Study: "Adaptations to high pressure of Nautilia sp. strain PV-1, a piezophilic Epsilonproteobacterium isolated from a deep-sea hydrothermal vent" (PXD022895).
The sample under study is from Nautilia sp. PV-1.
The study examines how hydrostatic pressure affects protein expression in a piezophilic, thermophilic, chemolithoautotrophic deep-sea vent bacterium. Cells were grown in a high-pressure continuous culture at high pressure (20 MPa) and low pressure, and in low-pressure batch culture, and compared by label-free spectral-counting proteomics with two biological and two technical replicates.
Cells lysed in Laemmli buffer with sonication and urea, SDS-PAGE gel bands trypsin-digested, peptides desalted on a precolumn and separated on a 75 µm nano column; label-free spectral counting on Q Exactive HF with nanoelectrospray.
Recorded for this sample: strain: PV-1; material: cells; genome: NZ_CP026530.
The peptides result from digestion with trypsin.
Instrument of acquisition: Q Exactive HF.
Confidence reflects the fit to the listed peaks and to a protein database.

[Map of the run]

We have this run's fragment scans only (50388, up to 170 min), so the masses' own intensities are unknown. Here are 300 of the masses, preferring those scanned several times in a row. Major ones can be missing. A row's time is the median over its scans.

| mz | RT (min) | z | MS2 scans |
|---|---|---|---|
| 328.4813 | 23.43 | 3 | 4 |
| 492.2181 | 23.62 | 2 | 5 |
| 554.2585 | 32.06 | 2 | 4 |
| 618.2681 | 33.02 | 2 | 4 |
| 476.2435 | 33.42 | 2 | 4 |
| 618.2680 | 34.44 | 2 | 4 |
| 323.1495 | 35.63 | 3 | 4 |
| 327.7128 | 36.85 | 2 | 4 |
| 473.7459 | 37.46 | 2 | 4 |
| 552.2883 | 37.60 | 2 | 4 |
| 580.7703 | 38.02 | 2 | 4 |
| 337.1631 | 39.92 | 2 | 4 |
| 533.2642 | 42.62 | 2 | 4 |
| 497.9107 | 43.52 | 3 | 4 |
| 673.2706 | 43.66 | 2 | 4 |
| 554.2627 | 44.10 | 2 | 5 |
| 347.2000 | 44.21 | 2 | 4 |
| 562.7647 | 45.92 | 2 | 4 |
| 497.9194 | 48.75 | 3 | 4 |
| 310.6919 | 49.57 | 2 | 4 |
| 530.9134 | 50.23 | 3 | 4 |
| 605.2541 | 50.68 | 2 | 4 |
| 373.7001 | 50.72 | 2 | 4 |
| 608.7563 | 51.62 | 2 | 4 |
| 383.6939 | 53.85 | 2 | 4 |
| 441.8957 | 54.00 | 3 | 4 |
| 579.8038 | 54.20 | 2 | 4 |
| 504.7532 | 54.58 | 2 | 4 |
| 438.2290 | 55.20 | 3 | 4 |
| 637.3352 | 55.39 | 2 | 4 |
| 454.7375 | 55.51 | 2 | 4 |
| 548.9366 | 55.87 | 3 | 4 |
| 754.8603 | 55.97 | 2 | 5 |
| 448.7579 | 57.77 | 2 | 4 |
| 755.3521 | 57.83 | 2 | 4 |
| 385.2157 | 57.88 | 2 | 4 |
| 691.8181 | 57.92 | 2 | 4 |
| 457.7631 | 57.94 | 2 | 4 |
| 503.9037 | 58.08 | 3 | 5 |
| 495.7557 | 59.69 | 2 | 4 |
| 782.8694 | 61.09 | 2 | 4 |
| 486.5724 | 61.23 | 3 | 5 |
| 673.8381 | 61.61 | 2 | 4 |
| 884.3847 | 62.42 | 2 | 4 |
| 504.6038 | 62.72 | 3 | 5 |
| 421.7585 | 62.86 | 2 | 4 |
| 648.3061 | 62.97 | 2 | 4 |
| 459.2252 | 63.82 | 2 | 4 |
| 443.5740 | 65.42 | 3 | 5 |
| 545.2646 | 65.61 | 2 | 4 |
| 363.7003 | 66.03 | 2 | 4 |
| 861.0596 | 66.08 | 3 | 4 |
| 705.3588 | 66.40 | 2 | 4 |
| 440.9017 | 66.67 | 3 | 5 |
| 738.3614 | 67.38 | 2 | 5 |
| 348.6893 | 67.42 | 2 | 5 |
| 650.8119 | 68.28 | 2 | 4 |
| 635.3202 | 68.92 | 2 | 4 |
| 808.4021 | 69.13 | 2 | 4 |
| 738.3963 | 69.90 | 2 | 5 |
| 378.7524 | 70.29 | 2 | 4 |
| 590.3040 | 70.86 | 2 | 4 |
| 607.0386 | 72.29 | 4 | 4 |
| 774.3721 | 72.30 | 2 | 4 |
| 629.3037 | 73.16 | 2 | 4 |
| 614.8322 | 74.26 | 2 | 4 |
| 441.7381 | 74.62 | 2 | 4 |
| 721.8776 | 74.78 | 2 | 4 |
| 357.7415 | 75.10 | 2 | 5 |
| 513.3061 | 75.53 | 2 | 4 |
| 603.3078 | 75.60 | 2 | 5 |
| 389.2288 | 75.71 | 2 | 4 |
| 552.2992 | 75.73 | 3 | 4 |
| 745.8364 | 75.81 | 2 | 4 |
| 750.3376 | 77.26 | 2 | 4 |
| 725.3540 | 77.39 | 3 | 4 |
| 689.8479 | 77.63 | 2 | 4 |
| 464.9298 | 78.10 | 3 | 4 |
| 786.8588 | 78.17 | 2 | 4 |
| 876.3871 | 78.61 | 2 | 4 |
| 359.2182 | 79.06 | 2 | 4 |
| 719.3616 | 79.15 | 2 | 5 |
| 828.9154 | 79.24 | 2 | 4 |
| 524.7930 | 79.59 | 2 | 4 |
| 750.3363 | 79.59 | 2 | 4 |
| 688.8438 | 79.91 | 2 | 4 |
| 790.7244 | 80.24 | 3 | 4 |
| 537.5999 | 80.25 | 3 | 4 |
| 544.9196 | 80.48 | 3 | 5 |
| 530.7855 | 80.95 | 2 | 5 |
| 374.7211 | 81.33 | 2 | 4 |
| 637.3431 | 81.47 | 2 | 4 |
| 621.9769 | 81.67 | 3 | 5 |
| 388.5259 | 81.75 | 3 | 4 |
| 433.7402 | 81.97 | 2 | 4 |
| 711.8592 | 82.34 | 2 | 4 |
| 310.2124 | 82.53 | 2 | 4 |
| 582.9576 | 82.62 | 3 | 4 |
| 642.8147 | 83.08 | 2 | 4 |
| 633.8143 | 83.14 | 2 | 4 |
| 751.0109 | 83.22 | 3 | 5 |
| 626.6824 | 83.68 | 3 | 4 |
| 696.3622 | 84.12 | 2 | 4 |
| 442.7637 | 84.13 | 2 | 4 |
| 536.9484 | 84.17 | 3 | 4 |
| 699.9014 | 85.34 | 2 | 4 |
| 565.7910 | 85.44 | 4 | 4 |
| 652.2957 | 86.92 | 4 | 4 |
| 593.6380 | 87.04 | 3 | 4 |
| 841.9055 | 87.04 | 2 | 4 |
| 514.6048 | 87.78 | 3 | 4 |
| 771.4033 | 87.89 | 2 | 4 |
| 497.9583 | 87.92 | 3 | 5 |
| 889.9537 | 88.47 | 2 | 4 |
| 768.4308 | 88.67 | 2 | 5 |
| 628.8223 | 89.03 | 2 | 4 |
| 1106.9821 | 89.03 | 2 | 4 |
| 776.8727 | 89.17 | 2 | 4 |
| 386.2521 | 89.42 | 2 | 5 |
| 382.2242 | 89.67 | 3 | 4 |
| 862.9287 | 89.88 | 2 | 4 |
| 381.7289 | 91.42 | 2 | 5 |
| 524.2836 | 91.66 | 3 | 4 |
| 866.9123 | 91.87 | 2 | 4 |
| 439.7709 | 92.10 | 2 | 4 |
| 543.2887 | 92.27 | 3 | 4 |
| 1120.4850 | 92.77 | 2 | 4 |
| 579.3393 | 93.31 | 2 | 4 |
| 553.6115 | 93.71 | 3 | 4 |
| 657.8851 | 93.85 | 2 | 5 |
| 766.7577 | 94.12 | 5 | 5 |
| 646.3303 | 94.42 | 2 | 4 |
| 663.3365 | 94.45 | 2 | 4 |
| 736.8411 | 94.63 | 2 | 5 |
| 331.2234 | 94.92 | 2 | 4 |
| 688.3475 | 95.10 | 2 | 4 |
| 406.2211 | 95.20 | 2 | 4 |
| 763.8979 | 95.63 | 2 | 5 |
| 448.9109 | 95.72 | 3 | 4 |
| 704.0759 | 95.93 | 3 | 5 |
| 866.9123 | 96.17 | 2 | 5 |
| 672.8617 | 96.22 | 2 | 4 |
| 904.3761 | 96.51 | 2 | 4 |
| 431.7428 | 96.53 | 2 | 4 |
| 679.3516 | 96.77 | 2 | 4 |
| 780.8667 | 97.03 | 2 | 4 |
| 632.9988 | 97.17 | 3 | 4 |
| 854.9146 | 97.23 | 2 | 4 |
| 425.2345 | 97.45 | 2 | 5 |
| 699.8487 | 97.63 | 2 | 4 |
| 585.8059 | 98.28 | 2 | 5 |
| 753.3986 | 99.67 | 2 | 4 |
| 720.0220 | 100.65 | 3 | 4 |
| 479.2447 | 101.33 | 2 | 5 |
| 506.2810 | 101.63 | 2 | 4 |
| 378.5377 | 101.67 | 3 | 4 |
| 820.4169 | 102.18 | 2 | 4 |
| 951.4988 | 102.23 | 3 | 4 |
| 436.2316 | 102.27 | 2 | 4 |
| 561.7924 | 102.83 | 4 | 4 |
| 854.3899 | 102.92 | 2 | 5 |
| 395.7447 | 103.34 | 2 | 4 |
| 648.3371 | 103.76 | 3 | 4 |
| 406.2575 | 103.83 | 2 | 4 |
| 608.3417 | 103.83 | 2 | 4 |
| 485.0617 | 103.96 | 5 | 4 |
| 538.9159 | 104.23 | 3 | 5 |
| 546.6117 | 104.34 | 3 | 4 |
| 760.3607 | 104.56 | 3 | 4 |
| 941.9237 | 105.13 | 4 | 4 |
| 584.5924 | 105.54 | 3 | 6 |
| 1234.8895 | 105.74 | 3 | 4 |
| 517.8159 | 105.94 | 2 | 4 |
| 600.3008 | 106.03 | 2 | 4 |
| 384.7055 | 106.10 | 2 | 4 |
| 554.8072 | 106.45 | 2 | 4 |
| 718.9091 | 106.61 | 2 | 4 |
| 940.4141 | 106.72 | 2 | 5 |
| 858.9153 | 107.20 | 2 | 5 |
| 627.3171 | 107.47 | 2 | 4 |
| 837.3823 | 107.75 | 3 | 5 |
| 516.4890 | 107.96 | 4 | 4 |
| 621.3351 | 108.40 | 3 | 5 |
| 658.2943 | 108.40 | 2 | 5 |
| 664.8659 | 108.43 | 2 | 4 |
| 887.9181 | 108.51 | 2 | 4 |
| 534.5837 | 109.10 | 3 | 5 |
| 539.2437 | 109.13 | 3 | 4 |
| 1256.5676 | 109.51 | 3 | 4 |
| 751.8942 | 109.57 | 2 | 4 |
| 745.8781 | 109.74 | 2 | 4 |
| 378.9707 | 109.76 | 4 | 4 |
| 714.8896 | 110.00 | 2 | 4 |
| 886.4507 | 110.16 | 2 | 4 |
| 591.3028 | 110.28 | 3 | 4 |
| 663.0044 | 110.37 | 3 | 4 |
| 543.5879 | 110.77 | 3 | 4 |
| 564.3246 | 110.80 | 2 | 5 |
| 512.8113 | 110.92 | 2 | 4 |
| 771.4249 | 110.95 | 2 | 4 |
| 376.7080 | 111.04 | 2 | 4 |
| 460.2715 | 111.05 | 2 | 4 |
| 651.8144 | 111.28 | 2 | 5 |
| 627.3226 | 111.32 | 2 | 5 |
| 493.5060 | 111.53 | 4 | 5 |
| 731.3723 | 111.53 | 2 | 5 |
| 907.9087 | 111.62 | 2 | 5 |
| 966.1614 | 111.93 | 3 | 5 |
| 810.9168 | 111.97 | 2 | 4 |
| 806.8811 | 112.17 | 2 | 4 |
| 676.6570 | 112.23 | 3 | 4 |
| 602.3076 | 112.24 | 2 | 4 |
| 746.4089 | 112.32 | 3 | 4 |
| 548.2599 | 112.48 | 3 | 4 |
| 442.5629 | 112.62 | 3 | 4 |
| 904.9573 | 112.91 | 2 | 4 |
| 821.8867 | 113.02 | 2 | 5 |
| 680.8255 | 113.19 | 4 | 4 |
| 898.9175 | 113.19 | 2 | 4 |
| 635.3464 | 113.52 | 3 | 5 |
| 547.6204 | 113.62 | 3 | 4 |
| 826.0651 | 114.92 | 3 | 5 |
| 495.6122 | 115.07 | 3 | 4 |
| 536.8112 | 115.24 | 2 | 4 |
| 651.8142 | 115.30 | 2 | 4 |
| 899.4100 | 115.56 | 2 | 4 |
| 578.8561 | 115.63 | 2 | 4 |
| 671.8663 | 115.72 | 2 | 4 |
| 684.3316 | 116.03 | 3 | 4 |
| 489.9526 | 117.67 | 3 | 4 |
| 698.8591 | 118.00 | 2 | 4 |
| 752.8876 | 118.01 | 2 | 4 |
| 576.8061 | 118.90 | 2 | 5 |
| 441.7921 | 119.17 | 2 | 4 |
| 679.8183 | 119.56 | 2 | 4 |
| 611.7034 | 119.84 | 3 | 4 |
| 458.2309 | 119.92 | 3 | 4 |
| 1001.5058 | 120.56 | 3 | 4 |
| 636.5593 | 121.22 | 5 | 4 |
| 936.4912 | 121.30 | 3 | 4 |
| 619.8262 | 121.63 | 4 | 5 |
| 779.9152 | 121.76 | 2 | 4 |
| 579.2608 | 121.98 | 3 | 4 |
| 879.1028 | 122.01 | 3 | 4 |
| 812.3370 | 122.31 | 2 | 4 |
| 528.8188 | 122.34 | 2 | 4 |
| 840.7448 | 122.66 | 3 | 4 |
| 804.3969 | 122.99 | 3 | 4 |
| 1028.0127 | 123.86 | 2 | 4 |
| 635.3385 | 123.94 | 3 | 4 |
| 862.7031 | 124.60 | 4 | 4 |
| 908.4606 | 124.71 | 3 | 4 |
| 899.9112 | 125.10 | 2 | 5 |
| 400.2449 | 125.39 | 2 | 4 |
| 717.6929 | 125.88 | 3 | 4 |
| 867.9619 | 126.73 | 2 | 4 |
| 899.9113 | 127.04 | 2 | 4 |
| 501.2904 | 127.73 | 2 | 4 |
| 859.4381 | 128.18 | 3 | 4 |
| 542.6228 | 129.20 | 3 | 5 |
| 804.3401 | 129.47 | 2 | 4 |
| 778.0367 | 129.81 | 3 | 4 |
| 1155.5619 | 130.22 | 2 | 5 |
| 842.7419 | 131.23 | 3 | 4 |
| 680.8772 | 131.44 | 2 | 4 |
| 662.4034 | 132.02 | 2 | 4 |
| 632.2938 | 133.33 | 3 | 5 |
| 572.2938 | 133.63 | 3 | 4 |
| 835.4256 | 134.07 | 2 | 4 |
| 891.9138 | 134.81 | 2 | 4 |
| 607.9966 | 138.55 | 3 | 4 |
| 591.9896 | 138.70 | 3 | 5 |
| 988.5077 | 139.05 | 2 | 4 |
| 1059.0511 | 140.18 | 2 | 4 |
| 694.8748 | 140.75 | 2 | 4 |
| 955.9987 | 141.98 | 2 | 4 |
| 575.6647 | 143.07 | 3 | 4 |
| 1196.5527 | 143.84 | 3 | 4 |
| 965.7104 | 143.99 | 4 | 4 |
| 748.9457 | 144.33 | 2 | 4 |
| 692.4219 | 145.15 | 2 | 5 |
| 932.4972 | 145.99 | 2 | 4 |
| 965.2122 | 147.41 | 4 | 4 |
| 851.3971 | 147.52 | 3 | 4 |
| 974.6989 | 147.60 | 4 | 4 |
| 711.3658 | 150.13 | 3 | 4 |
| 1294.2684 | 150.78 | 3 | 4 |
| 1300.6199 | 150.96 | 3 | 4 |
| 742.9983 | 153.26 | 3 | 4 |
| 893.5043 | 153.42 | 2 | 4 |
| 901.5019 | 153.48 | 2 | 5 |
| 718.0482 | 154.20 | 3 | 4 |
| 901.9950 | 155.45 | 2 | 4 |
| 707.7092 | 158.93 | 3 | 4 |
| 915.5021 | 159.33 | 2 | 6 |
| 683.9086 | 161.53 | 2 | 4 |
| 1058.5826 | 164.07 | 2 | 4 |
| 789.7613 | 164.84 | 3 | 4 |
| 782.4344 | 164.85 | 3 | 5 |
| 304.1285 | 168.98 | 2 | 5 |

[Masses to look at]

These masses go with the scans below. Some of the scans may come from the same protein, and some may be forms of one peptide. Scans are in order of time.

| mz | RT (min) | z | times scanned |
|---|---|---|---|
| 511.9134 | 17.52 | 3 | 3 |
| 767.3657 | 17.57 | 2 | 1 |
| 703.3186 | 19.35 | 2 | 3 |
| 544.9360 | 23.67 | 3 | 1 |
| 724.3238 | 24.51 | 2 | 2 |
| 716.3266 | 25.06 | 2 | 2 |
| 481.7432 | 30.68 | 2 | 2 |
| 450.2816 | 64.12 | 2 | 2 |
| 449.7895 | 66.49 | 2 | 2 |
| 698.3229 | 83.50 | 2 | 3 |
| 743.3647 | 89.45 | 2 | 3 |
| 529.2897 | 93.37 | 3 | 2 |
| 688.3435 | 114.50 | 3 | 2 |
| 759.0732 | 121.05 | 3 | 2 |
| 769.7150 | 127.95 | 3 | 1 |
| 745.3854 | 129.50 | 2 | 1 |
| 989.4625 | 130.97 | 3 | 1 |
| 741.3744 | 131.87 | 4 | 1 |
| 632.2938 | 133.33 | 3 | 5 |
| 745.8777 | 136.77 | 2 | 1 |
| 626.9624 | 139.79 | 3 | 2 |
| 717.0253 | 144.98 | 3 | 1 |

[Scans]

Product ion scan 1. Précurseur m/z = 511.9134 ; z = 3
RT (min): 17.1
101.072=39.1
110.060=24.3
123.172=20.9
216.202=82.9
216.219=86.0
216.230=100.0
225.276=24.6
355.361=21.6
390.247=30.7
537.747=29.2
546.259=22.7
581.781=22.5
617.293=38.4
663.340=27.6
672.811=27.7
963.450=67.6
Fragment annotation: 963.450 (y9) | 101.072 (imm(Q)) | 617.293 (y12^2) | 390.247 (y3) | 537.747 (y10-NH3^2) | 672.811 (y13-NH3^2) | 663.340 (y6) | 546.259 (y10^2) | 581.781 (y11^2)
First choice: ATQAAQDGQSADSRK (90%)
Source protein: Flagellin (NAMH_1611, B9L6L0, Nautilia profundicola)

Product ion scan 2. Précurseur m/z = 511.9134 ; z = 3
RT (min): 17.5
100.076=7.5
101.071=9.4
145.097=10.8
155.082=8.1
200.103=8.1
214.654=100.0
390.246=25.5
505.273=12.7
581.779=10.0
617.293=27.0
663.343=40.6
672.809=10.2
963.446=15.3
Same precursor as scan 1 and at about the same time. The peaks in common include that scan's y3, y6, y9, y11^2 and y12^2.
Fragment annotation: 663.343 (y6) | 617.293 (y12^2) | 390.246 (y3) | 963.446 (y9) | 505.273 (y4) | 145.097 (a2) | 672.809 (y13-NH3^2) | 581.779 (y11^2) | 101.071 (imm(Q)) | 200.103 (internal QA) | 155.082 (b2-H2O)
First choice: ATQAAQDGQSADSRK (90%)
Source protein: Flagellin (NAMH_1611, B9L6L0, Nautilia profundicola)

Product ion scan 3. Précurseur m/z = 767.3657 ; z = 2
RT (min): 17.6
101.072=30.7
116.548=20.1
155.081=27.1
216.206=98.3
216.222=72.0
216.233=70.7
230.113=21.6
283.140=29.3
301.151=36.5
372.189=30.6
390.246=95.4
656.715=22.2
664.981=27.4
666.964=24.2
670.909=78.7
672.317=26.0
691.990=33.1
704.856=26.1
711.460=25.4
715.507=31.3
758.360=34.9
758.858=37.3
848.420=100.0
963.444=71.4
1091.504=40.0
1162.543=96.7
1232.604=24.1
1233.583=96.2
Fragment annotation: 848.420 (y8) | 1162.543 (y11) | 1233.583 (y12) | 390.246 (y3) | 963.444 (y9) | 1091.504 (y10) | 758.858 (p-NH3^2) | 301.151 (b3) | 758.360 (p-H2O^2) | 101.072 (imm(Q)) | 372.189 (b4) | 283.140 (b3-H2O) | 155.081 (b2-H2O) | 672.317 (y13-H2O^2) | 230.113 (internal TQ)
First choice: ATQAAQDGQSADSRK (90%)
Source protein: Flagellin (NAMH_1611, B9L6L0, Nautilia profundicola)

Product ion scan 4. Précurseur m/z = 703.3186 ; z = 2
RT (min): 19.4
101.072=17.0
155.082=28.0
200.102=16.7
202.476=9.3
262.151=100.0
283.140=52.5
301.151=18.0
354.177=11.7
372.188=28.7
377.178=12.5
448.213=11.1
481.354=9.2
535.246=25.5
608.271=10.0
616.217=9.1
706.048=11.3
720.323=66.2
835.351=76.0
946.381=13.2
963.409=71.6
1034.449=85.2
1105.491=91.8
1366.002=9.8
Relative to scan 3, the neutral mass is about 128.09 Da lighter. Shared peaks include that scan's b3 and b4. Moved by the same mass: that scan's y3 to 262.151 (y2 here), y8 to 720.323 (y7 here), y9 to 835.351 (y8 here), y10 to 963.409 (y9 here), y11 to 1034.449 (y10 here).
Fragment annotation: 262.151 (y2) | 1105.491 (y11) | 1034.449 (y10) | 835.351 (y8) | 963.409 (y9) | 720.323 (y7) | 283.140 (b3-H2O) | 372.188 (b4) | 155.082 (b2-H2O) | 535.246 (y5) | 301.151 (b3) | 101.072 (imm(Q)) | 200.102 (internal QA) | 946.381 (y9-NH3) | 377.178 (y3) | 354.177 (b4-H2O) | 448.213 (y4) | 608.271 (y12-H2O^2)
First choice: ATQAAQDGQSADSR (99%)
Source protein: Flagellin (NAMH_1611, B9L6L0, Nautilia profundicola)

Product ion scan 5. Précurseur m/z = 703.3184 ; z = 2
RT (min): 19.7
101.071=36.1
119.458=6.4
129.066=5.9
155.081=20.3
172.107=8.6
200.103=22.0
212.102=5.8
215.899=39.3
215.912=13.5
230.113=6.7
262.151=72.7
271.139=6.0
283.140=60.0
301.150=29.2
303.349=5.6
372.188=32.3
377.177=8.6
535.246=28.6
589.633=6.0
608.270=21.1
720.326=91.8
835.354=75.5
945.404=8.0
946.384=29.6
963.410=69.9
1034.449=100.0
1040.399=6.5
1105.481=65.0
Same precursor as scan 4 and at about the same time. Recurring here: that scan's y2, y3, y5, y7, y8, y9, y10 and y11.
Fragment annotation: 1034.449 (y10) | 720.326 (y7) | 835.354 (y8) | 262.151 (y2) | 963.410 (y9) | 1105.481 (y11) | 283.140 (b3-H2O) | 101.071 (imm(Q)) | 372.188 (b4) | 946.384 (y9-NH3) | 301.150 (b3) | 535.246 (y5) | 200.103 (internal QA) | 608.270 (y12-H2O^2) | 155.081 (b2-H2O) | 172.107 (internal QA-CO) | 377.177 (y3) | 945.404 (y9-H2O) | 230.113 (internal TQ) | 271.139 (internal QAA) | 212.102 (internal TQ-H2O)
First choice: ATQAAQDGQSADSR (99%)
Source protein: Flagellin (NAMH_1611, B9L6L0, Nautilia profundicola)

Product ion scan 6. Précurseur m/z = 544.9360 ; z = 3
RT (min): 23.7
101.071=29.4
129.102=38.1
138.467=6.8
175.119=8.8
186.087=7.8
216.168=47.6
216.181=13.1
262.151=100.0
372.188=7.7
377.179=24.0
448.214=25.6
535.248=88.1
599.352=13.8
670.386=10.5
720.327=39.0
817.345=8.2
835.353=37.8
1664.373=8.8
Relative to scan 4, the neutral mass is about 227.16 Da heavier. Shared peaks include that scan's y2, y3, y4, y5, y7 and y8. Moved by the same mass: that scan's b4 to 599.352 (b6 here).
Fragment annotation: 262.151 (y2) | 535.248 (y5) | 720.327 (y7) | 835.353 (y8) | 101.071 (imm(Q)) | 448.214 (y4) | 377.179 (y3) | 599.352 (b6) | 670.386 (b7) | 175.119 (y1) | 817.345 (y8-H2O) | 186.087 (internal GQ) | 372.188 (internal ATQA)
First choice: VKATQAAQDGQSADSR (98%)
Source protein: Flagellin (NAMH_1611, B9L6L0, Nautilia profundicola)

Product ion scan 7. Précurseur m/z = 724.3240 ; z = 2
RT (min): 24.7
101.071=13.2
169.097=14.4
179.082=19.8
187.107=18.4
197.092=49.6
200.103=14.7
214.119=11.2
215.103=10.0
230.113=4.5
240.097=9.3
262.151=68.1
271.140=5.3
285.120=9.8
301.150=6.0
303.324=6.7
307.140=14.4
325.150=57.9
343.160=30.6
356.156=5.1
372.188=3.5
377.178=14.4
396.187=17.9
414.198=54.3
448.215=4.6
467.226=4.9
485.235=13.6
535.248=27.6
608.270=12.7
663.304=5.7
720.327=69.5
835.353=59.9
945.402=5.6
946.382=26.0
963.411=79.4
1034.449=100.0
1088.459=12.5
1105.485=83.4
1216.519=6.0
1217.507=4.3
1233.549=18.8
Relative to scan 4, the neutral mass is about 42.01 Da heavier. The peaks in common include that scan's y3, y4, y5, y7, y8, y9, y10 and y11. Moved by the same mass: that scan's b3 to 343.160, b4 to 414.198.
Fragment annotation: 1034.449 (y10) | 1105.485 (y11) | 963.411 (y9) | 720.327 (y7) | 262.151 (y2) | 835.353 (y8) | 325.150 (b3-H2O) | 414.198 (b4) | 197.092 (b2-H2O) | 343.160 (b3) | 535.248 (y5) | 946.382 (y9-NH3) | 1233.549 (y12) | 187.107 (a2) | 396.187 (b4-H2O) | 200.103 (internal QA) | 377.178 (y3) | 485.235 (b5) | 101.071 (imm(Q)) | 608.270 (y12-H2O^2) | 1088.459 (y11-NH3) | 215.103 (b2) | 1216.519 (y12-NH3) | 301.150 (internal TQA) | 663.304 (y6) | 945.402 (y9-H2O) | 271.140 (internal QAA) | 467.226 (b5-H2O) | 448.215 (y4) | 230.113 (internal TQ) | 372.188 (internal TQAA)
First choice: (+42.01)-ATQAAQDGQSADSR (85%)
Source protein: Flagellin (NAMH_1611, B9L6L0, Nautilia profundicola)

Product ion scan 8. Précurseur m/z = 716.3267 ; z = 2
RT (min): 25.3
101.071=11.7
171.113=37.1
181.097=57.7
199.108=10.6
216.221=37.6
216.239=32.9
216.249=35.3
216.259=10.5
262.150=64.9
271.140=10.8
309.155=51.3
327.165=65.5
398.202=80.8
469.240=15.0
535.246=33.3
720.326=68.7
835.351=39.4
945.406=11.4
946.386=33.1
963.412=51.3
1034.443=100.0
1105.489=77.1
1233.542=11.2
Compared with scan 4, this peptide measures about 26.02 Da heavier. Recurring here: scan 4's y2, y5, y7, y8, y9, y10 and y11. Moved by the same mass: that scan's b3 to 327.165, b4 to 398.202.
Fragment annotation: 1034.443 (y10) | 398.202 (b4) | 1105.489 (y11) | 720.326 (y7) | 327.165 (b3) | 262.150 (y2) | 181.097 (b2-H2O) | 309.155 (b3-H2O) | 963.412 (y9) | 835.351 (y8) | 171.113 (a2) | 535.246 (y5) | 946.386 (y9-NH3) | 469.240 (b5) | 101.071 (imm(Q)) | 945.406 (y9-H2O) | 1233.542 (y12) | 271.140 (internal QAA) | 199.108 (b2)
First choice: (+26.02)-ATQAAQDGQSADSR (90%)
Source protein: Flagellin (NAMH_1611, B9L6L0, Nautilia profundicola)

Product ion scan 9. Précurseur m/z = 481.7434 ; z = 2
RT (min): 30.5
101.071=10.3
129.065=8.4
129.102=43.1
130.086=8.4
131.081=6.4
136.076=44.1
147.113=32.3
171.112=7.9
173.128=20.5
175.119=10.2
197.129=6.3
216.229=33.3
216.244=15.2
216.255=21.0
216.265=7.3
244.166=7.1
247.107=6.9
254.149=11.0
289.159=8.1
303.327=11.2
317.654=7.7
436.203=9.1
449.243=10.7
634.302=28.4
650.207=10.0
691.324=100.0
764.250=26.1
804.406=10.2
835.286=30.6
Fragment annotation: 691.324 (y7) | 129.102 (y1-H2O) | 147.113 (y1) | 634.302 (y6) | 254.149 (b3-H2O) | 804.406 (y8) | 436.203 (y4) | 130.086 (y1-NH3) | 317.654 (y6^2) | 244.166 (a3) | 131.081 (a2)
First choice: ASIGPTSSDK (99%)
Source protein: Flagellin (NAMH_1611, B9L6L0, Nautilia profundicola)

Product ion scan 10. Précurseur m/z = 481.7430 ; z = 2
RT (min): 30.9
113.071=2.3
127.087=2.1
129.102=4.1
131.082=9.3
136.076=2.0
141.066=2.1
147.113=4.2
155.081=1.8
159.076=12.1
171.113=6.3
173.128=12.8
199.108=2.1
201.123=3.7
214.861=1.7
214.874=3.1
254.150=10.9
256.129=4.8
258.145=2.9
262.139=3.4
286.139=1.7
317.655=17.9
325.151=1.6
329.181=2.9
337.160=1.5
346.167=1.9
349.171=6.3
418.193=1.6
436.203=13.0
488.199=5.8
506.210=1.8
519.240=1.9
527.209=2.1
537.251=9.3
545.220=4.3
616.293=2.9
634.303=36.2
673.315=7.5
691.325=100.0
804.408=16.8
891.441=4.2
Same precursor as scan 9 and at about the same time. Recurring here: scan 9's y1, y4, y6, y6^2, y7 and y8.
Fragment annotation: 691.325 (y7) | 634.303 (y6) | 317.655 (y6^2) | 804.408 (y8) | 436.203 (y4) | 173.128 (internal SI-CO) | 159.076 (b2) | 254.150 (b3-H2O) | 537.251 (y5) | 131.082 (a2) | 673.315 (y7-H2O) | 171.113 (internal IG) | 349.171 (y3) | 488.199 (internal PTSSD) | 256.129 (internal GPT) | 147.113 (y1) | 891.441 (y9) | 129.102 (y1-H2O) | 201.123 (internal SI) | 262.139 (y2) | 258.145 (internal SIG) | 329.181 (b4) | 616.293 (y6-H2O) | 127.087 (internal GP-CO) | 199.108 (internal PT) | 141.066 (b2-H2O) | 519.240 (y5-H2O) | 346.167 (y7^2) | 155.081 (internal GP) | 286.139 (internal PTS) | 418.193 (y4-H2O) | 337.160 (y7-H2O^2)
First choice: ASIGPTSSDK (99%)
Source protein: Flagellin (NAMH_1611, B9L6L0, Nautilia profundicola)

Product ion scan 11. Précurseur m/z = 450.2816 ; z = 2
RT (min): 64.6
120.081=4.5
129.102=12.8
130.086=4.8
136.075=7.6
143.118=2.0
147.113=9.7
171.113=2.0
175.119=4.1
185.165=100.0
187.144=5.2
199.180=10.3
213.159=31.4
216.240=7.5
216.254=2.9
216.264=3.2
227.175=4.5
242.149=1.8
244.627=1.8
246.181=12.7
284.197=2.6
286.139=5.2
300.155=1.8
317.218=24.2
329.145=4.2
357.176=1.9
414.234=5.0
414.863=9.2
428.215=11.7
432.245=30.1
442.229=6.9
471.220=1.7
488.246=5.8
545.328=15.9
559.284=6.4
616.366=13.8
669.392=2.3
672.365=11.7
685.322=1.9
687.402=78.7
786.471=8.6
Fragment annotation: 185.165 (a2) | 687.402 (y7) | 213.159 (b2) | 432.245 (y4) | 317.218 (y3) | 545.328 (y5) | 616.366 (y6) | 129.102 (y1-H2O) | 246.181 (y2) | 147.113 (y1) | 786.471 (y8) | 286.139 (internal N(+0.98)AV) | 414.234 (y4-H2O) | 130.086 (y1-NH3) | 284.197 (b3) | 171.113 (internal VA) | 143.118 (internal VA-CO) | 242.149 (internal VAA) | 300.155 (internal AIN(+0.98))
First choice: LVAAIN(+0.98)AVK (99%)
Source protein: Flagellin (NAMH_1611, B9L6L0, Nautilia profundicola)

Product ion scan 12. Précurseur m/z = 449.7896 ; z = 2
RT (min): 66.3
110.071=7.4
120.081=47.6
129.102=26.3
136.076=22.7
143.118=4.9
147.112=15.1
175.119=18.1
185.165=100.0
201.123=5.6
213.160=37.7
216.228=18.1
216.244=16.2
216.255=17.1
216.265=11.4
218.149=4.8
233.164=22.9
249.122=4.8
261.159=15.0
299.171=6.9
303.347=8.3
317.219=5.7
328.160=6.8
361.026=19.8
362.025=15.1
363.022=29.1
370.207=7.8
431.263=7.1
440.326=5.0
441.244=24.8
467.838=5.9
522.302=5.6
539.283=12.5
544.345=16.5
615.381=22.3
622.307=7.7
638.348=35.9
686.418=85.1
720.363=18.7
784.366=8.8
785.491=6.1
Against scan 11, this peptide measures about 0.98 Da lighter. Shared peaks include that scan's b2, y1 and y3. Moved by the same mass: that scan's y4 to 431.263, y5 to 544.345, y6 to 615.381, y7 to 686.418, y8 to 785.491.
Fragment annotation: 185.165 (a2) | 686.418 (y7) | 213.160 (b2) | 129.102 (y1-H2O) | 615.381 (y6) | 544.345 (y5) | 147.112 (y1) | 370.207 (internal AAIN) | 431.263 (y4) | 299.171 (internal AIN) | 785.491 (y8) | 317.219 (y3)
First choice: LVAAINAVK (98%)
Source protein: Flagellin (NAMH_1611, B9L6L0, Nautilia profundicola)

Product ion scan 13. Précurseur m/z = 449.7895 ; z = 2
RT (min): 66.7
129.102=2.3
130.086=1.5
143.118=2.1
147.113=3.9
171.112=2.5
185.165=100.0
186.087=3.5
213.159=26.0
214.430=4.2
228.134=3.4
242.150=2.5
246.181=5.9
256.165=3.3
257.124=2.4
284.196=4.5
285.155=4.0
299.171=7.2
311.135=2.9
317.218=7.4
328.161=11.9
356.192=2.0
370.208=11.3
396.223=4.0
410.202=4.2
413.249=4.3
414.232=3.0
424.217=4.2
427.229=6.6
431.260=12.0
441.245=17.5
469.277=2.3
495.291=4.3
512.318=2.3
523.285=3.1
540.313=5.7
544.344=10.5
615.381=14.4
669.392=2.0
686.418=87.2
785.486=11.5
Same precursor as scan 12 and at about the same time. The peaks in common include that scan's b2, y1, y3, y4, y5, y6, y7 and y8.
Fragment annotation: 185.165 (a2) | 686.418 (y7) | 213.159 (b2) | 615.381 (y6) | 431.260 (y4) | 785.486 (y8) | 370.208 (internal AAIN) | 544.344 (y5) | 317.218 (y3) | 299.171 (internal AIN) | 246.181 (y2) | 284.196 (b3) | 413.249 (y4-H2O) | 285.155 (internal NAV) | 147.113 (y1) | 186.087 (internal NA) | 228.134 (internal IN) | 256.165 (internal AAI) | 414.232 (y4-NH3) | 242.150 (internal VAA) | 171.112 (internal VA) | 129.102 (y1-H2O) | 143.118 (internal VA-CO) | 669.392 (y7-NH3) | 130.086 (y1-NH3)
First choice: LVAAINAVK (99%)
Source protein: Flagellin (NAMH_1611, B9L6L0, Nautilia profundicola)

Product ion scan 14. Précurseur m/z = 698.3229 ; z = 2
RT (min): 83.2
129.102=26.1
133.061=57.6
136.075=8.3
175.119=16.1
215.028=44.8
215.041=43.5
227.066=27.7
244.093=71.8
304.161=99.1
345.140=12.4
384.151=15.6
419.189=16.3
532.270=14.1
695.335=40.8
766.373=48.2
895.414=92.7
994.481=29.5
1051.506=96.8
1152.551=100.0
Fragment annotation: none
First choice: no confident match

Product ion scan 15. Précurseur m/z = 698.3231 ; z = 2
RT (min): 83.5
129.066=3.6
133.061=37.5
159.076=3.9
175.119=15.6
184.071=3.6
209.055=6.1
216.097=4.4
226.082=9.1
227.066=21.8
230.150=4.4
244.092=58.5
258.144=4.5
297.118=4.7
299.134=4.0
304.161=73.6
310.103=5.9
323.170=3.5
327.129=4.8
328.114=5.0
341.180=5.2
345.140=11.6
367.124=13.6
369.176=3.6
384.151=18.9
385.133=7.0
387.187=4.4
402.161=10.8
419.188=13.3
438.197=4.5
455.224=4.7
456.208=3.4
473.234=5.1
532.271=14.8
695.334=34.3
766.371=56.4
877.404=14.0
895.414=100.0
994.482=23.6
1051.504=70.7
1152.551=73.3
Fragment annotation: none
First choice: no confident match

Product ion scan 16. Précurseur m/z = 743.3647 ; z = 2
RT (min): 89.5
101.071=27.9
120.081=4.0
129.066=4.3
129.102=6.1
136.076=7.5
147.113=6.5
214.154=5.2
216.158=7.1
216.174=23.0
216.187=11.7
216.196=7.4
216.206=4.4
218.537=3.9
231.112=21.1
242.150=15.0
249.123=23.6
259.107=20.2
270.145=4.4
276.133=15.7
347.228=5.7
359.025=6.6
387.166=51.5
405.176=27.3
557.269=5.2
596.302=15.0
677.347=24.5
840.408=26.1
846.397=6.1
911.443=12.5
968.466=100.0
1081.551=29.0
Fragment annotation: 968.466 (y9) | 387.166 (b3-H2O) | 1081.551 (y10) | 101.071 (imm(Q)) | 405.176 (b3) | 840.408 (y7) | 677.347 (y6) | 249.123 (a2) | 259.107 (b2-H2O) | 276.133 (internal FQ) | 596.302 (y11-H2O^2) | 242.150 (internal QI) | 911.443 (y8) | 136.076 (imm(Y)) | 147.113 (y1) | 129.102 (y1-H2O) | 347.228 (y3) | 557.269 (b5-H2O) | 214.154 (internal QI-CO) | 129.066 (internal GA) | 120.081 (imm(F))
First choice: EFQIGAYSNETVK (99%)
Source protein: Flagellin (NAMH_1611, B9L6L0, Nautilia profundicola)

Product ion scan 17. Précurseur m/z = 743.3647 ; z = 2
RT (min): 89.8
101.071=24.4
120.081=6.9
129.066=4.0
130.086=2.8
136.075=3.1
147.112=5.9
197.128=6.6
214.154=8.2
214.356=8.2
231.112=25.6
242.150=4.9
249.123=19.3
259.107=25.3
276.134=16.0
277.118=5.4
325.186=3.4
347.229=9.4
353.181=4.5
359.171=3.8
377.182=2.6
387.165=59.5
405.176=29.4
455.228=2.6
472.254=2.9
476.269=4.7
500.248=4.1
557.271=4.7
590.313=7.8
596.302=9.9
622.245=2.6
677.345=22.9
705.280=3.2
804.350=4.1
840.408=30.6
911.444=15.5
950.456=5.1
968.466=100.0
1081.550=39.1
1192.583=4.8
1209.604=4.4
The same precursor as scan 16 and at about the same time. The peaks in common include that scan's b3, y1, y3, y6, y7, y8, y9 and y10.
Fragment annotation: 968.466 (y9) | 387.165 (b3-H2O) | 1081.550 (y10) | 840.408 (y7) | 405.176 (b3) | 259.107 (b2-H2O) | 101.071 (imm(Q)) | 677.345 (y6) | 249.123 (a2) | 276.134 (internal FQ) | 911.444 (y8) | 596.302 (y11-H2O^2) | 347.229 (y3) | 214.154 (internal QI-CO) | 590.313 (y5) | 120.081 (imm(F)) | 147.112 (y1) | 277.118 (b2) | 950.456 (y9-H2O) | 242.150 (internal QI) | 1192.583 (y11-NH3) | 557.271 (b5-H2O) | 476.269 (y4) | 1209.604 (y11) | 500.248 (b4-H2O) | 129.066 (internal GA) | 136.075 (imm(Y)) | 130.086 (y1-NH3) | 377.182 (a3)
First choice: EFQIGAYSNETVK (99%)
Source protein: Flagellin (NAMH_1611, B9L6L0, Nautilia profundicola)

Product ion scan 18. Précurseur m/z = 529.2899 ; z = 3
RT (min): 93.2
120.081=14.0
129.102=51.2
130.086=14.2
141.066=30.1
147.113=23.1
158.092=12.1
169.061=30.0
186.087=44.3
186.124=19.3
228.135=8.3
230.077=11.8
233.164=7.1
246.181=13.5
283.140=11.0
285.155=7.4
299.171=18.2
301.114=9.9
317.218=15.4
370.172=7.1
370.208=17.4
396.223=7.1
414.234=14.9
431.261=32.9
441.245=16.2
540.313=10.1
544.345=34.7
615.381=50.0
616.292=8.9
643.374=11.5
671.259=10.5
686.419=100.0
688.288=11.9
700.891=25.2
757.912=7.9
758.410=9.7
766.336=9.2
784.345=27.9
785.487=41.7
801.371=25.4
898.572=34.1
Against scan 12, this peptide measures about 687.28 Da heavier. Shared peaks include that scan's y1, y3, y4, y5, y6, y7 and y8.
Fragment annotation: 686.419 (y7) | 129.102 (y1-H2O) | 615.381 (y6) | 186.087 (b2) | 785.487 (y8) | 544.345 (y5) | 898.572 (y9) | 431.261 (y4) | 169.061 (b2-NH3) | 784.345 (b8-NH3) | 801.371 (b8) | 700.891 (y14^2) | 147.113 (y1) | 186.124 (internal GK) | 299.171 (internal AIN) | 370.208 (internal AAIN) | 317.218 (y3) | 414.234 (y4-NH3) | 130.086 (y1-NH3) | 246.181 (y2) | 158.092 (a2) | 688.288 (b7) | 230.077 (internal ND) | 643.374 (y13^2) | 671.259 (b7-NH3) | 301.114 (b3) | 758.410 (y15^2 13C) | 228.135 (internal IN) | 757.912 (y15^2) | 285.155 (internal NAV)
First choice: ANDSDGKLVAAINAVK (99%)
Source protein: Flagellin (NAMH_1611, B9L6L0, Nautilia profundicola)

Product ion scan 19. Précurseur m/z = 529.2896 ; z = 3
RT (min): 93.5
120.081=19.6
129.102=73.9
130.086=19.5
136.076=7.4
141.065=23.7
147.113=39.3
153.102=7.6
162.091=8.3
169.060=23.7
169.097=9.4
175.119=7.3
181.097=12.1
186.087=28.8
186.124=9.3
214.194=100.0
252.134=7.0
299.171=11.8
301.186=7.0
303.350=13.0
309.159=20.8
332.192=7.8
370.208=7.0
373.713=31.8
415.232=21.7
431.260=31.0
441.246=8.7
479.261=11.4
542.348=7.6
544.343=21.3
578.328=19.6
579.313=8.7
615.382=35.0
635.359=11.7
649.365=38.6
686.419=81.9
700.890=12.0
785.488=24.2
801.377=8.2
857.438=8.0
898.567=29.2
Same precursor as scan 18 and at about the same time. Recurring here: scan 18's y1, y4, y5, y6, y7, y8, y9 and y14^2.
Fragment annotation: 686.419 (y7) | 129.102 (y1-H2O) | 147.113 (y1) | 615.382 (y6) | 431.260 (y4) | 898.567 (y9) | 186.087 (b2) | 785.488 (y8) | 169.060 (b2-NH3) | 544.343 (y5) | 130.086 (y1-NH3) | 700.890 (y14^2) | 299.171 (internal AIN) | 186.124 (internal GK) | 801.377 (b8) | 542.348 (y11^2) | 370.208 (internal AAIN)
First choice: ANDSDGKLVAAINAVK (99%)
Source protein: Flagellin (NAMH_1611, B9L6L0, Nautilia profundicola)

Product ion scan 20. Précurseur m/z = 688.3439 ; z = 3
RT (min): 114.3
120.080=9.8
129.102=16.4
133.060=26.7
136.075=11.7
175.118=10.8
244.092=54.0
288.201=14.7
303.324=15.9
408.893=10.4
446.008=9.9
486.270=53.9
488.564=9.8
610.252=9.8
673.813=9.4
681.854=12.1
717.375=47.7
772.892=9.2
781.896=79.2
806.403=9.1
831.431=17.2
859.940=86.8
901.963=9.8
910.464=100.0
Fragment annotation: none
First choice: no reliable match

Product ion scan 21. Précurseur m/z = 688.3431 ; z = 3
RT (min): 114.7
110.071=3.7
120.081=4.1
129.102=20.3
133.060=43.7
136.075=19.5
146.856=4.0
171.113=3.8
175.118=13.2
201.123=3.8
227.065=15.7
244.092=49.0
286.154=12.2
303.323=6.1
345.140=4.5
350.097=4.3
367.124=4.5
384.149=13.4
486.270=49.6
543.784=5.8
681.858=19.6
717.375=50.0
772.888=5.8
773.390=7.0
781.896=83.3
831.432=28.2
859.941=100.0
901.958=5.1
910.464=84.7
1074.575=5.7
Fragment annotation: none
First choice: none found

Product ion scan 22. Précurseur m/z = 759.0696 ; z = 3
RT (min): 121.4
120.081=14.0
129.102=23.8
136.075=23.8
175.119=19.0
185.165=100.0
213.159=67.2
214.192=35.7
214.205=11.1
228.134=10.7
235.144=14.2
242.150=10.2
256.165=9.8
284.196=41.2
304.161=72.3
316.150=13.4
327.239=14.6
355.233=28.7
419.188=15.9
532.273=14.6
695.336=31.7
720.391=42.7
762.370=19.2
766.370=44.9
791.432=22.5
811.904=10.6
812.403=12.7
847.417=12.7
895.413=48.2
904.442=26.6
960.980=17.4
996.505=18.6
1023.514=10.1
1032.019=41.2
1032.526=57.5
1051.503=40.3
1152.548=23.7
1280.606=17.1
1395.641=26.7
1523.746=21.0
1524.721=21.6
Fragment annotation: none
First choice: not identified

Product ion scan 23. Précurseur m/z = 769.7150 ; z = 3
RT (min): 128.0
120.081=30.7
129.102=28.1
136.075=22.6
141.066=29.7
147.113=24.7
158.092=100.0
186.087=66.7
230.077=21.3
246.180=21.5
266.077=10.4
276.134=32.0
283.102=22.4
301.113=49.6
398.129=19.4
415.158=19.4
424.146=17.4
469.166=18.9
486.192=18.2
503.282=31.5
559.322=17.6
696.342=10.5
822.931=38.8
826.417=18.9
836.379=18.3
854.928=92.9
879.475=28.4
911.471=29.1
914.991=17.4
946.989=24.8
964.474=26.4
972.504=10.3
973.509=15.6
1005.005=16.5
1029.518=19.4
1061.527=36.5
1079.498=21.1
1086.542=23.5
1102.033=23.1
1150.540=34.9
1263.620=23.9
Fragment annotation: 158.092 (a2) | 854.928 (y15^2) | 186.087 (b2) | 301.113 (internal AND) | 822.931 (y15-CH4SO^2) | 1061.527 (y19^2) | 1150.540 (y10) | 276.134 (internal FQ) | 503.282 (y4) | 120.081 (imm(F)) | 911.471 (y16^2) | 879.475 (y16-CH4SO^2) | 129.102 (y1-H2O) | 964.474 (y8) | 946.989 (y17^2) | 147.113 (y1) | 1263.620 (y11) | 1086.542 (y10-CH4SO) | 283.102 (b3-NH3) | 246.180 (y2) | 230.077 (internal ND) | 1079.498 (y9) | 1029.518 (y19-CH4SO^2) | 415.158 (b4) | 398.129 (b4-NH3) | 469.166 (b5-NH3) | 826.417 (y14^2) | 836.379 (y7) | 486.192 (b5) | 914.991 (y17-CH4SO^2) | 696.342 (y12^2)
First choice: NANDAIGLFQIADKAM(+15.99)DEQVK (99%)
Source protein: Flagellin (NAMH_1611, B9L6L0, Nautilia profundicola)

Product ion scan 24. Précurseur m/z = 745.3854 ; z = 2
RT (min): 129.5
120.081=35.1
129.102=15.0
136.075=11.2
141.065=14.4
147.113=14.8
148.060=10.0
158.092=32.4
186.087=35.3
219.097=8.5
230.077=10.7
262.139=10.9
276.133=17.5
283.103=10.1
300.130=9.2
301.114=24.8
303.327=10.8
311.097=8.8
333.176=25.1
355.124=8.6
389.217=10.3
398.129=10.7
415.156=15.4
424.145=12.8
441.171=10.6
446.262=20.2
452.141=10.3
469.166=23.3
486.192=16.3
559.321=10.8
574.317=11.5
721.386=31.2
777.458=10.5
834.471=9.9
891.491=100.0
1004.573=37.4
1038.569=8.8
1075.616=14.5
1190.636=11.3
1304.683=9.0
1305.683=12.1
Compared with scan 23, this peptide measures about 817.37 Da lighter. Shared peaks include that scan's b2, b4, b5 and y1. Shifted by that mass: that scan's y9 to 262.139 (y2 here), y10 to 333.176 (y3 here), y11 to 446.262 (y4 here).
Fragment annotation: 891.491 (y8) | 1004.573 (y9) | 186.087 (b2) | 120.081 (imm(F)) | 158.092 (a2) | 721.386 (y6) | 333.176 (y3) | 301.114 (internal AND) | 469.166 (b5-NH3) | 446.262 (y4) | 276.133 (internal FQ) | 486.192 (b5) | 415.156 (b4) | 129.102 (y1-H2O) | 147.113 (y1) | 1075.616 (y10) | 1305.683 (y12 13C) | 574.317 (y5) | 1190.636 (y11) | 262.139 (y2) | 230.077 (internal ND) | 398.129 (b4-NH3) | 389.217 (internal LFQ) | 283.103 (b3-NH3) | 834.471 (y7) | 300.130 (b3) | 1304.683 (y12)
First choice: NANDAIGLFQIADK (99%)
Source protein: Flagellin (NAMH_1611, B9L6L0, Nautilia profundicola)

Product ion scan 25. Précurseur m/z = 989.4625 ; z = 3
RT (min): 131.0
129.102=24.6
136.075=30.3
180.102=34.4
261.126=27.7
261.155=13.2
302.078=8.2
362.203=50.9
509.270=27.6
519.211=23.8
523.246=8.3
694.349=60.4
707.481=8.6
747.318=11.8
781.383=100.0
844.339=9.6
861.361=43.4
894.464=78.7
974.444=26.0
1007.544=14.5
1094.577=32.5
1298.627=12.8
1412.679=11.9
Fragment annotation: 781.383 (y7) | 894.464 (y8) | 694.349 (y6) | 362.203 (y3) | 861.361 (b7) | 136.075 (imm(Y)) | 261.126 (b2) | 509.270 (y4) | 974.444 (b8) | 129.102 (y1-H2O) | 519.211 (b4) | 1007.544 (y9) | 261.155 (y2) | 747.318 (b6) | 844.339 (b7-NH3)
First choice: LM(+15.99)EELDNIAGTTSYN(+0.98)GMTLLSGQFTNK as its M+1 isotope (90%)
Source protein: Flagellin (NAMH_1611, B9L6L0, Nautilia profundicola)

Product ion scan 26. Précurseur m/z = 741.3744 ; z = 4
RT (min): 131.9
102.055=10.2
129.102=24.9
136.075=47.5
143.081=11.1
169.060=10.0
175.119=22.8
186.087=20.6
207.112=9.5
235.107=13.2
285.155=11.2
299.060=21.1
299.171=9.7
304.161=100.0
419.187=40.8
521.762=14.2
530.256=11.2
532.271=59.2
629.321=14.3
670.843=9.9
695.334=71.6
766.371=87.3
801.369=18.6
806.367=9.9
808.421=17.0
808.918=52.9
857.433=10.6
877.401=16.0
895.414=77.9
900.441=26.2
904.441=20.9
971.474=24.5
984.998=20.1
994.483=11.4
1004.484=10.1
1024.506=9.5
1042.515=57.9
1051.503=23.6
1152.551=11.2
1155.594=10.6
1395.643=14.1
Fragment annotation: none
First choice: unidentified

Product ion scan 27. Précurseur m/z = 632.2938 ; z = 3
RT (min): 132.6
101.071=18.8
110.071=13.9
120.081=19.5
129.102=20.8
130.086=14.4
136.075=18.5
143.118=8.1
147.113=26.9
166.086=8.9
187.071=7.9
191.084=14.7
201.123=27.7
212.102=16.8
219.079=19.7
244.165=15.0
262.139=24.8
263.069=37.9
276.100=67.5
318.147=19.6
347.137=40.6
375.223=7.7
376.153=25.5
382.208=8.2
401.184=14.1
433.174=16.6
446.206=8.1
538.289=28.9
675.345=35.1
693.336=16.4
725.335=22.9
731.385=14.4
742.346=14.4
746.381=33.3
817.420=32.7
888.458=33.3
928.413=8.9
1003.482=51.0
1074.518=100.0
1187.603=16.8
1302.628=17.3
Fragment annotation: 1074.518 (y10) | 276.100 (b3) | 1003.482 (y9) | 347.137 (b4) | 263.069 (internal M(+15.99)D) | 675.345 (y5) | 746.381 (y6) | 888.458 (y8) | 817.420 (y7) | 538.289 (y4) | 147.113 (y1) | 376.153 (internal M(+15.99)DI) | 262.139 (y2) | 725.335 (y13^2) | 129.102 (y1-H2O) | 219.079 (internal AM(+15.99)) | 318.147 (internal M(+15.99)AV) | 101.071 (a2) | 136.075 (imm(Y)) | 1302.628 (y12) | 212.102 (b3-CH4SO) | 1187.603 (y11) | 433.174 (internal AVM(+15.99)D) | 693.336 (y13-CH4SO^2) | 191.084 (internal AM(+15.99)-CO) | 130.086 (y1-NH3) | 110.071 (imm(H)) | 382.208 (b5-CH4SO) | 446.206 (b5) | 187.071 (internal AD) | 375.223 (y3)
First choice: GAM(+15.99)AVM(+15.99)DIADAAAHYLDK (99%)
Source protein: Flagellin (NAMH_1611, B9L6L0, Nautilia profundicola)

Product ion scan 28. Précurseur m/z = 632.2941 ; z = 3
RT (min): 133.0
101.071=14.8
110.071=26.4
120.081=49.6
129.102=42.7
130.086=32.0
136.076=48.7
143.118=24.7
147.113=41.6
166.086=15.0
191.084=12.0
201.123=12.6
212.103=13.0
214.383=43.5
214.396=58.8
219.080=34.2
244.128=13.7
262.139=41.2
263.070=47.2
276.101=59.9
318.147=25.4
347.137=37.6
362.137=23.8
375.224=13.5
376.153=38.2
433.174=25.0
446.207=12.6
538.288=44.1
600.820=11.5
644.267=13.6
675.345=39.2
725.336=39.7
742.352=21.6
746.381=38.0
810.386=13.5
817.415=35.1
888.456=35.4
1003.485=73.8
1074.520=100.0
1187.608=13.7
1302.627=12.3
Same precursor as scan 27 and at about the same time. Recurring here: that scan's y6, y7, y8, y9, y10, y11, y12 and y13^2.
Fragment annotation: 1074.520 (y10) | 1003.485 (y9) | 276.101 (b3) | 136.076 (imm(Y)) | 263.070 (internal M(+15.99)D) | 538.288 (y4) | 129.102 (y1-H2O) | 147.113 (y1) | 262.139 (y2) | 725.336 (y13^2) | 675.345 (y5) | 376.153 (internal M(+15.99)DI) | 746.381 (y6) | 347.137 (b4) | 888.456 (y8) | 817.415 (y7) | 219.080 (internal AM(+15.99)) | 130.086 (y1-NH3) | 110.071 (imm(H)) | 318.147 (internal M(+15.99)AV) | 433.174 (internal AVM(+15.99)D) | 362.137 (internal VM(+15.99)D) | 101.071 (a2) | 244.128 (y2-H2O) | 1187.608 (y11) | 644.267 (b7-CH4SO) | 810.386 (y15^2) | 375.224 (y3) | 212.103 (b3-CH4SO) | 446.207 (b5) | 1302.627 (y12) | 191.084 (internal AM(+15.99)-CO)
First choice: GAM(+15.99)AVM(+15.99)DIADAAAHYLDK (99%)
Source protein: Flagellin (NAMH_1611, B9L6L0, Nautilia profundicola)

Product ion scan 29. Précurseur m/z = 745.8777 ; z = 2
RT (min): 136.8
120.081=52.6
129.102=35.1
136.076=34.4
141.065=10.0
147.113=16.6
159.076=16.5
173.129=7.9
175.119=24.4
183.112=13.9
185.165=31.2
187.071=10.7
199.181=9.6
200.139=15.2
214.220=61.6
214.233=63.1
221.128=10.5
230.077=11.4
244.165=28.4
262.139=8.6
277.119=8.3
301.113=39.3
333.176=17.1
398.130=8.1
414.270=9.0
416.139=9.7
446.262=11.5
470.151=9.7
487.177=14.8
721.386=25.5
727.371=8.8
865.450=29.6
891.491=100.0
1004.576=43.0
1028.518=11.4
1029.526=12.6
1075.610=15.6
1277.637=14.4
Against scan 24, the neutral mass is about 0.98 Da heavier. The peaks in common include that scan's y1, y2, y3, y4, y6, y8, y9 and y10. Shifted by that mass: that scan's b2 to 187.071, b3 to 301.113, b4 to 416.139, b5 to 487.177.
Fragment annotation: 891.491 (y8) | 120.081 (imm(F)) | 1004.576 (y9) | 301.113 (b3) | 129.102 (y1-H2O) | 721.386 (y6) | 333.176 (y3) | 147.113 (y1) | 159.076 (a2) | 1075.610 (y10) | 487.177 (b5) | 446.262 (y4) | 230.077 (internal ND) | 187.071 (b2) | 416.139 (b4) | 470.151 (b5-NH3) | 262.139 (y2) | 398.130 (b4-H2O)
First choice: N(+0.98)ANDAIGLFQIADK (85%); else NAN(+0.98)DAIGLFQIADK (10%)
Source protein: Flagellin (NAMH_1611, B9L6L0, Nautilia profundicola)

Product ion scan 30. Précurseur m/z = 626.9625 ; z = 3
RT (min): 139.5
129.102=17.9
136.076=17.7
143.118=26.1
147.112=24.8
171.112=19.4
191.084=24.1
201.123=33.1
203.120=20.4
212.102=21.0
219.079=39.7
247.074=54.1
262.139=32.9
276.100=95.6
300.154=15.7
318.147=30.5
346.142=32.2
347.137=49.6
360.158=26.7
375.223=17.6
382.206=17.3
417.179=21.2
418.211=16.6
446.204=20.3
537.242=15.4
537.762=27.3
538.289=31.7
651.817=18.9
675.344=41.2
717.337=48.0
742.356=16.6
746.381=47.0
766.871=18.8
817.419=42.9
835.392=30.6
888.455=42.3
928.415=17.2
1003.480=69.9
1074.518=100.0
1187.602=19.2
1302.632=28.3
Against scan 27, this peptide measures about 15.99 Da lighter. The peaks in common include that scan's y5, y6, y7, y8, y9, y10, y11 and y12. Moved by the same mass, divided by the ion's charge: that scan's y13^2 to 717.337.
Fragment annotation: 1074.518 (y10) | 276.100 (b3) | 1003.480 (y9) | 247.074 (internal MD) | 347.137 (b4) | 717.337 (y13^2) | 746.381 (y6) | 817.419 (y7) | 888.455 (y8) | 675.344 (y5) | 219.079 (internal AM(+15.99)) | 262.139 (y2) | 346.142 (internal VMD) | 538.289 (y4) | 318.147 (internal M(+15.99)AV) | 1302.632 (y12) | 537.762 (y10^2) | 360.158 (internal MDI) | 143.118 (internal AV-CO) | 147.112 (y1) | 191.084 (internal AM(+15.99)-CO) | 417.179 (internal AVMD) | 212.102 (b3-CH4SO) | 446.204 (b5) | 171.112 (internal AV) | 1187.602 (y11) | 651.817 (y12^2) | 766.871 (y14^2) | 129.102 (y1-H2O) | 136.076 (imm(Y)) | 375.223 (y3) | 382.206 (b5-CH4SO) | 418.211 (a5) | 300.154 (internal DIA)
First choice: GAM(+15.99)AVMDIADAAAHYLDK (99%)
Source protein: Flagellin (NAMH_1611, B9L6L0, Nautilia profundicola)

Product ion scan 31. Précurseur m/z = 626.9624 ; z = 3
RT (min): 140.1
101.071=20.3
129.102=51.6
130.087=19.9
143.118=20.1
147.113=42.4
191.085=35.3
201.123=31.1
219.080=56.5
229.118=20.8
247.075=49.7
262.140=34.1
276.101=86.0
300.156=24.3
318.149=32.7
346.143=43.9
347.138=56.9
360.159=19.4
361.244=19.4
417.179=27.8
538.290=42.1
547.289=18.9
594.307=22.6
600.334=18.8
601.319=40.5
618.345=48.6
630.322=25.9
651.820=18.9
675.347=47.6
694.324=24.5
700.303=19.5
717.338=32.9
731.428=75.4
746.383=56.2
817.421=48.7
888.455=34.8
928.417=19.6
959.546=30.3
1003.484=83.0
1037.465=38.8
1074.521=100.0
Same precursor as scan 30. Shared peaks include scan 30's y5, y6, y7, y8, y9, y10, y12^2 and y13^2.
Fragment annotation: 1074.521 (y10) | 276.101 (b3) | 1003.484 (y9) | 347.138 (b4) | 219.080 (internal AM(+15.99)) | 746.383 (y6) | 129.102 (y1-H2O) | 247.075 (internal MD) | 817.421 (y7) | 675.347 (y5) | 346.143 (internal VMD) | 147.113 (y1) | 538.290 (y4) | 191.085 (internal AM(+15.99)-CO) | 888.455 (y8) | 262.140 (y2) | 717.338 (y13^2) | 318.149 (internal M(+15.99)AV) | 201.123 (internal DI-CO) | 417.179 (internal AVMD) | 300.156 (internal DIA) | 594.307 (y11^2) | 229.118 (internal DI) | 101.071 (a2) | 130.087 (y1-NH3) | 360.159 (internal MDI) | 651.820 (y12^2)
First choice: GAM(+15.99)AVMDIADAAAHYLDK (99%)
Source protein: Flagellin (NAMH_1611, B9L6L0, Nautilia profundicola)

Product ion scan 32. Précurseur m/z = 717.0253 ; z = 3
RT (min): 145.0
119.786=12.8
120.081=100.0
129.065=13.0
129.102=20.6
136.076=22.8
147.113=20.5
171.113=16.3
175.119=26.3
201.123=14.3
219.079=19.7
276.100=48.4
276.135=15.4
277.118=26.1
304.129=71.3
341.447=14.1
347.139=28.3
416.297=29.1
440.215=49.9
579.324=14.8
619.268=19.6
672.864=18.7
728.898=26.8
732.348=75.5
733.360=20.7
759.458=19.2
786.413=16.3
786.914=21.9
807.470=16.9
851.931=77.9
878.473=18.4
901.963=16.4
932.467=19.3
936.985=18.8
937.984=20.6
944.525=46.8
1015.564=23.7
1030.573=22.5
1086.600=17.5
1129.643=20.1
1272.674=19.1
Fragment annotation: 851.931 (y15^2) | 276.100 (b3) | 944.525 (y7) | 416.297 (y3) | 347.139 (b4) | 728.898 (y13^2) | 175.119 (y1) | 1015.564 (y8) | 136.076 (imm(Y)) | 786.914 (y14^2 13C) | 1272.674 (y11) | 936.985 (y17^2) | 1086.600 (y9) | 807.470 (y6) | 786.413 (y14^2) | 579.324 (y10^2) | 129.065 (b2)
First choice: GAM(+15.99)AVMDIADAAAHYLDKIR as its M+1 isotope (99%)
Source protein: Flagellin (NAMH_1611, B9L6L0, Nautilia profundicola)

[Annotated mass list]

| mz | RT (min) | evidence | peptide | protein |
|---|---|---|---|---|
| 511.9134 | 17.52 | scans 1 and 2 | ATQAAQDGQSADSRK | Flagellin (B9L6L0) |
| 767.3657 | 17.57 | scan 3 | ATQAAQDGQSADSRK | Flagellin (B9L6L0) |
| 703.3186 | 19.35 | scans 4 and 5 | ATQAAQDGQSADSR | Flagellin (B9L6L0) |
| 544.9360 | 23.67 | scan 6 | VKATQAAQDGQSADSR | Flagellin (B9L6L0) |
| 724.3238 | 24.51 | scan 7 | (+42.01)-ATQAAQDGQSADSR | Flagellin (B9L6L0) |
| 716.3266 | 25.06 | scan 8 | (+26.02)-ATQAAQDGQSADSR | Flagellin (B9L6L0) |
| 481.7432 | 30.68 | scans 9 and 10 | ASIGPTSSDK | Flagellin (B9L6L0) |
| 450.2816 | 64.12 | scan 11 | LVAAIN(+0.98)AVK | Flagellin (B9L6L0) |
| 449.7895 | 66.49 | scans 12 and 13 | LVAAINAVK | Flagellin (B9L6L0) |
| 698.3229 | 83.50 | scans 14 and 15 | unknown | - |
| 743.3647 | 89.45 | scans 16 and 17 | EFQIGAYSNETVK | Flagellin (B9L6L0) |
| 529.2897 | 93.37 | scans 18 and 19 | ANDSDGKLVAAINAVK | Flagellin (B9L6L0) |
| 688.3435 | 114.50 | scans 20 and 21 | unknown | - |
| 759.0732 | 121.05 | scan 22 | unknown | - |
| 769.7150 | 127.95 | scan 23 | NANDAIGLFQIADKAM(+15.99)DEQVK | Flagellin (B9L6L0) |
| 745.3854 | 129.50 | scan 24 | NANDAIGLFQIADK | Flagellin (B9L6L0) |
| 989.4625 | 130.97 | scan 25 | LM(+15.99)EELDNIAGTTSYN(+0.98)GMTLLSGQFTNK as its M+1 isotope | Flagellin (B9L6L0) |
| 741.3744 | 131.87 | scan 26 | unknown | - |
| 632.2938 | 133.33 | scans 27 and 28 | GAM(+15.99)AVM(+15.99)DIADAAAHYLDK | Flagellin (B9L6L0) |
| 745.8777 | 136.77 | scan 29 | N(+0.98)ANDAIGLFQIADK (site uncertain) | Flagellin (B9L6L0) |
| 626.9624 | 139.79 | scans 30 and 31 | GAM(+15.99)AVMDIADAAAHYLDK | Flagellin (B9L6L0) |
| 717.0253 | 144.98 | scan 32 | GAM(+15.99)AVMDIADAAAHYLDKIR as its M+1 isotope | Flagellin (B9L6L0) |

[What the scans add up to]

- Scans 1, 2, 3, 4, 5, 6, 7, 8, 9, 10, 11, 12, 13, 16, 17, 18, 19, 23, 24, 25, 27, 28, 29, 30, 31 and 32: 12 peptides of Flagellin (NAMH_1611, B9L6L0, Nautilia profundicola). These scans cover residues 67-87, 94-110, 119-168, 267-282 and 402-421 of its 493 residues.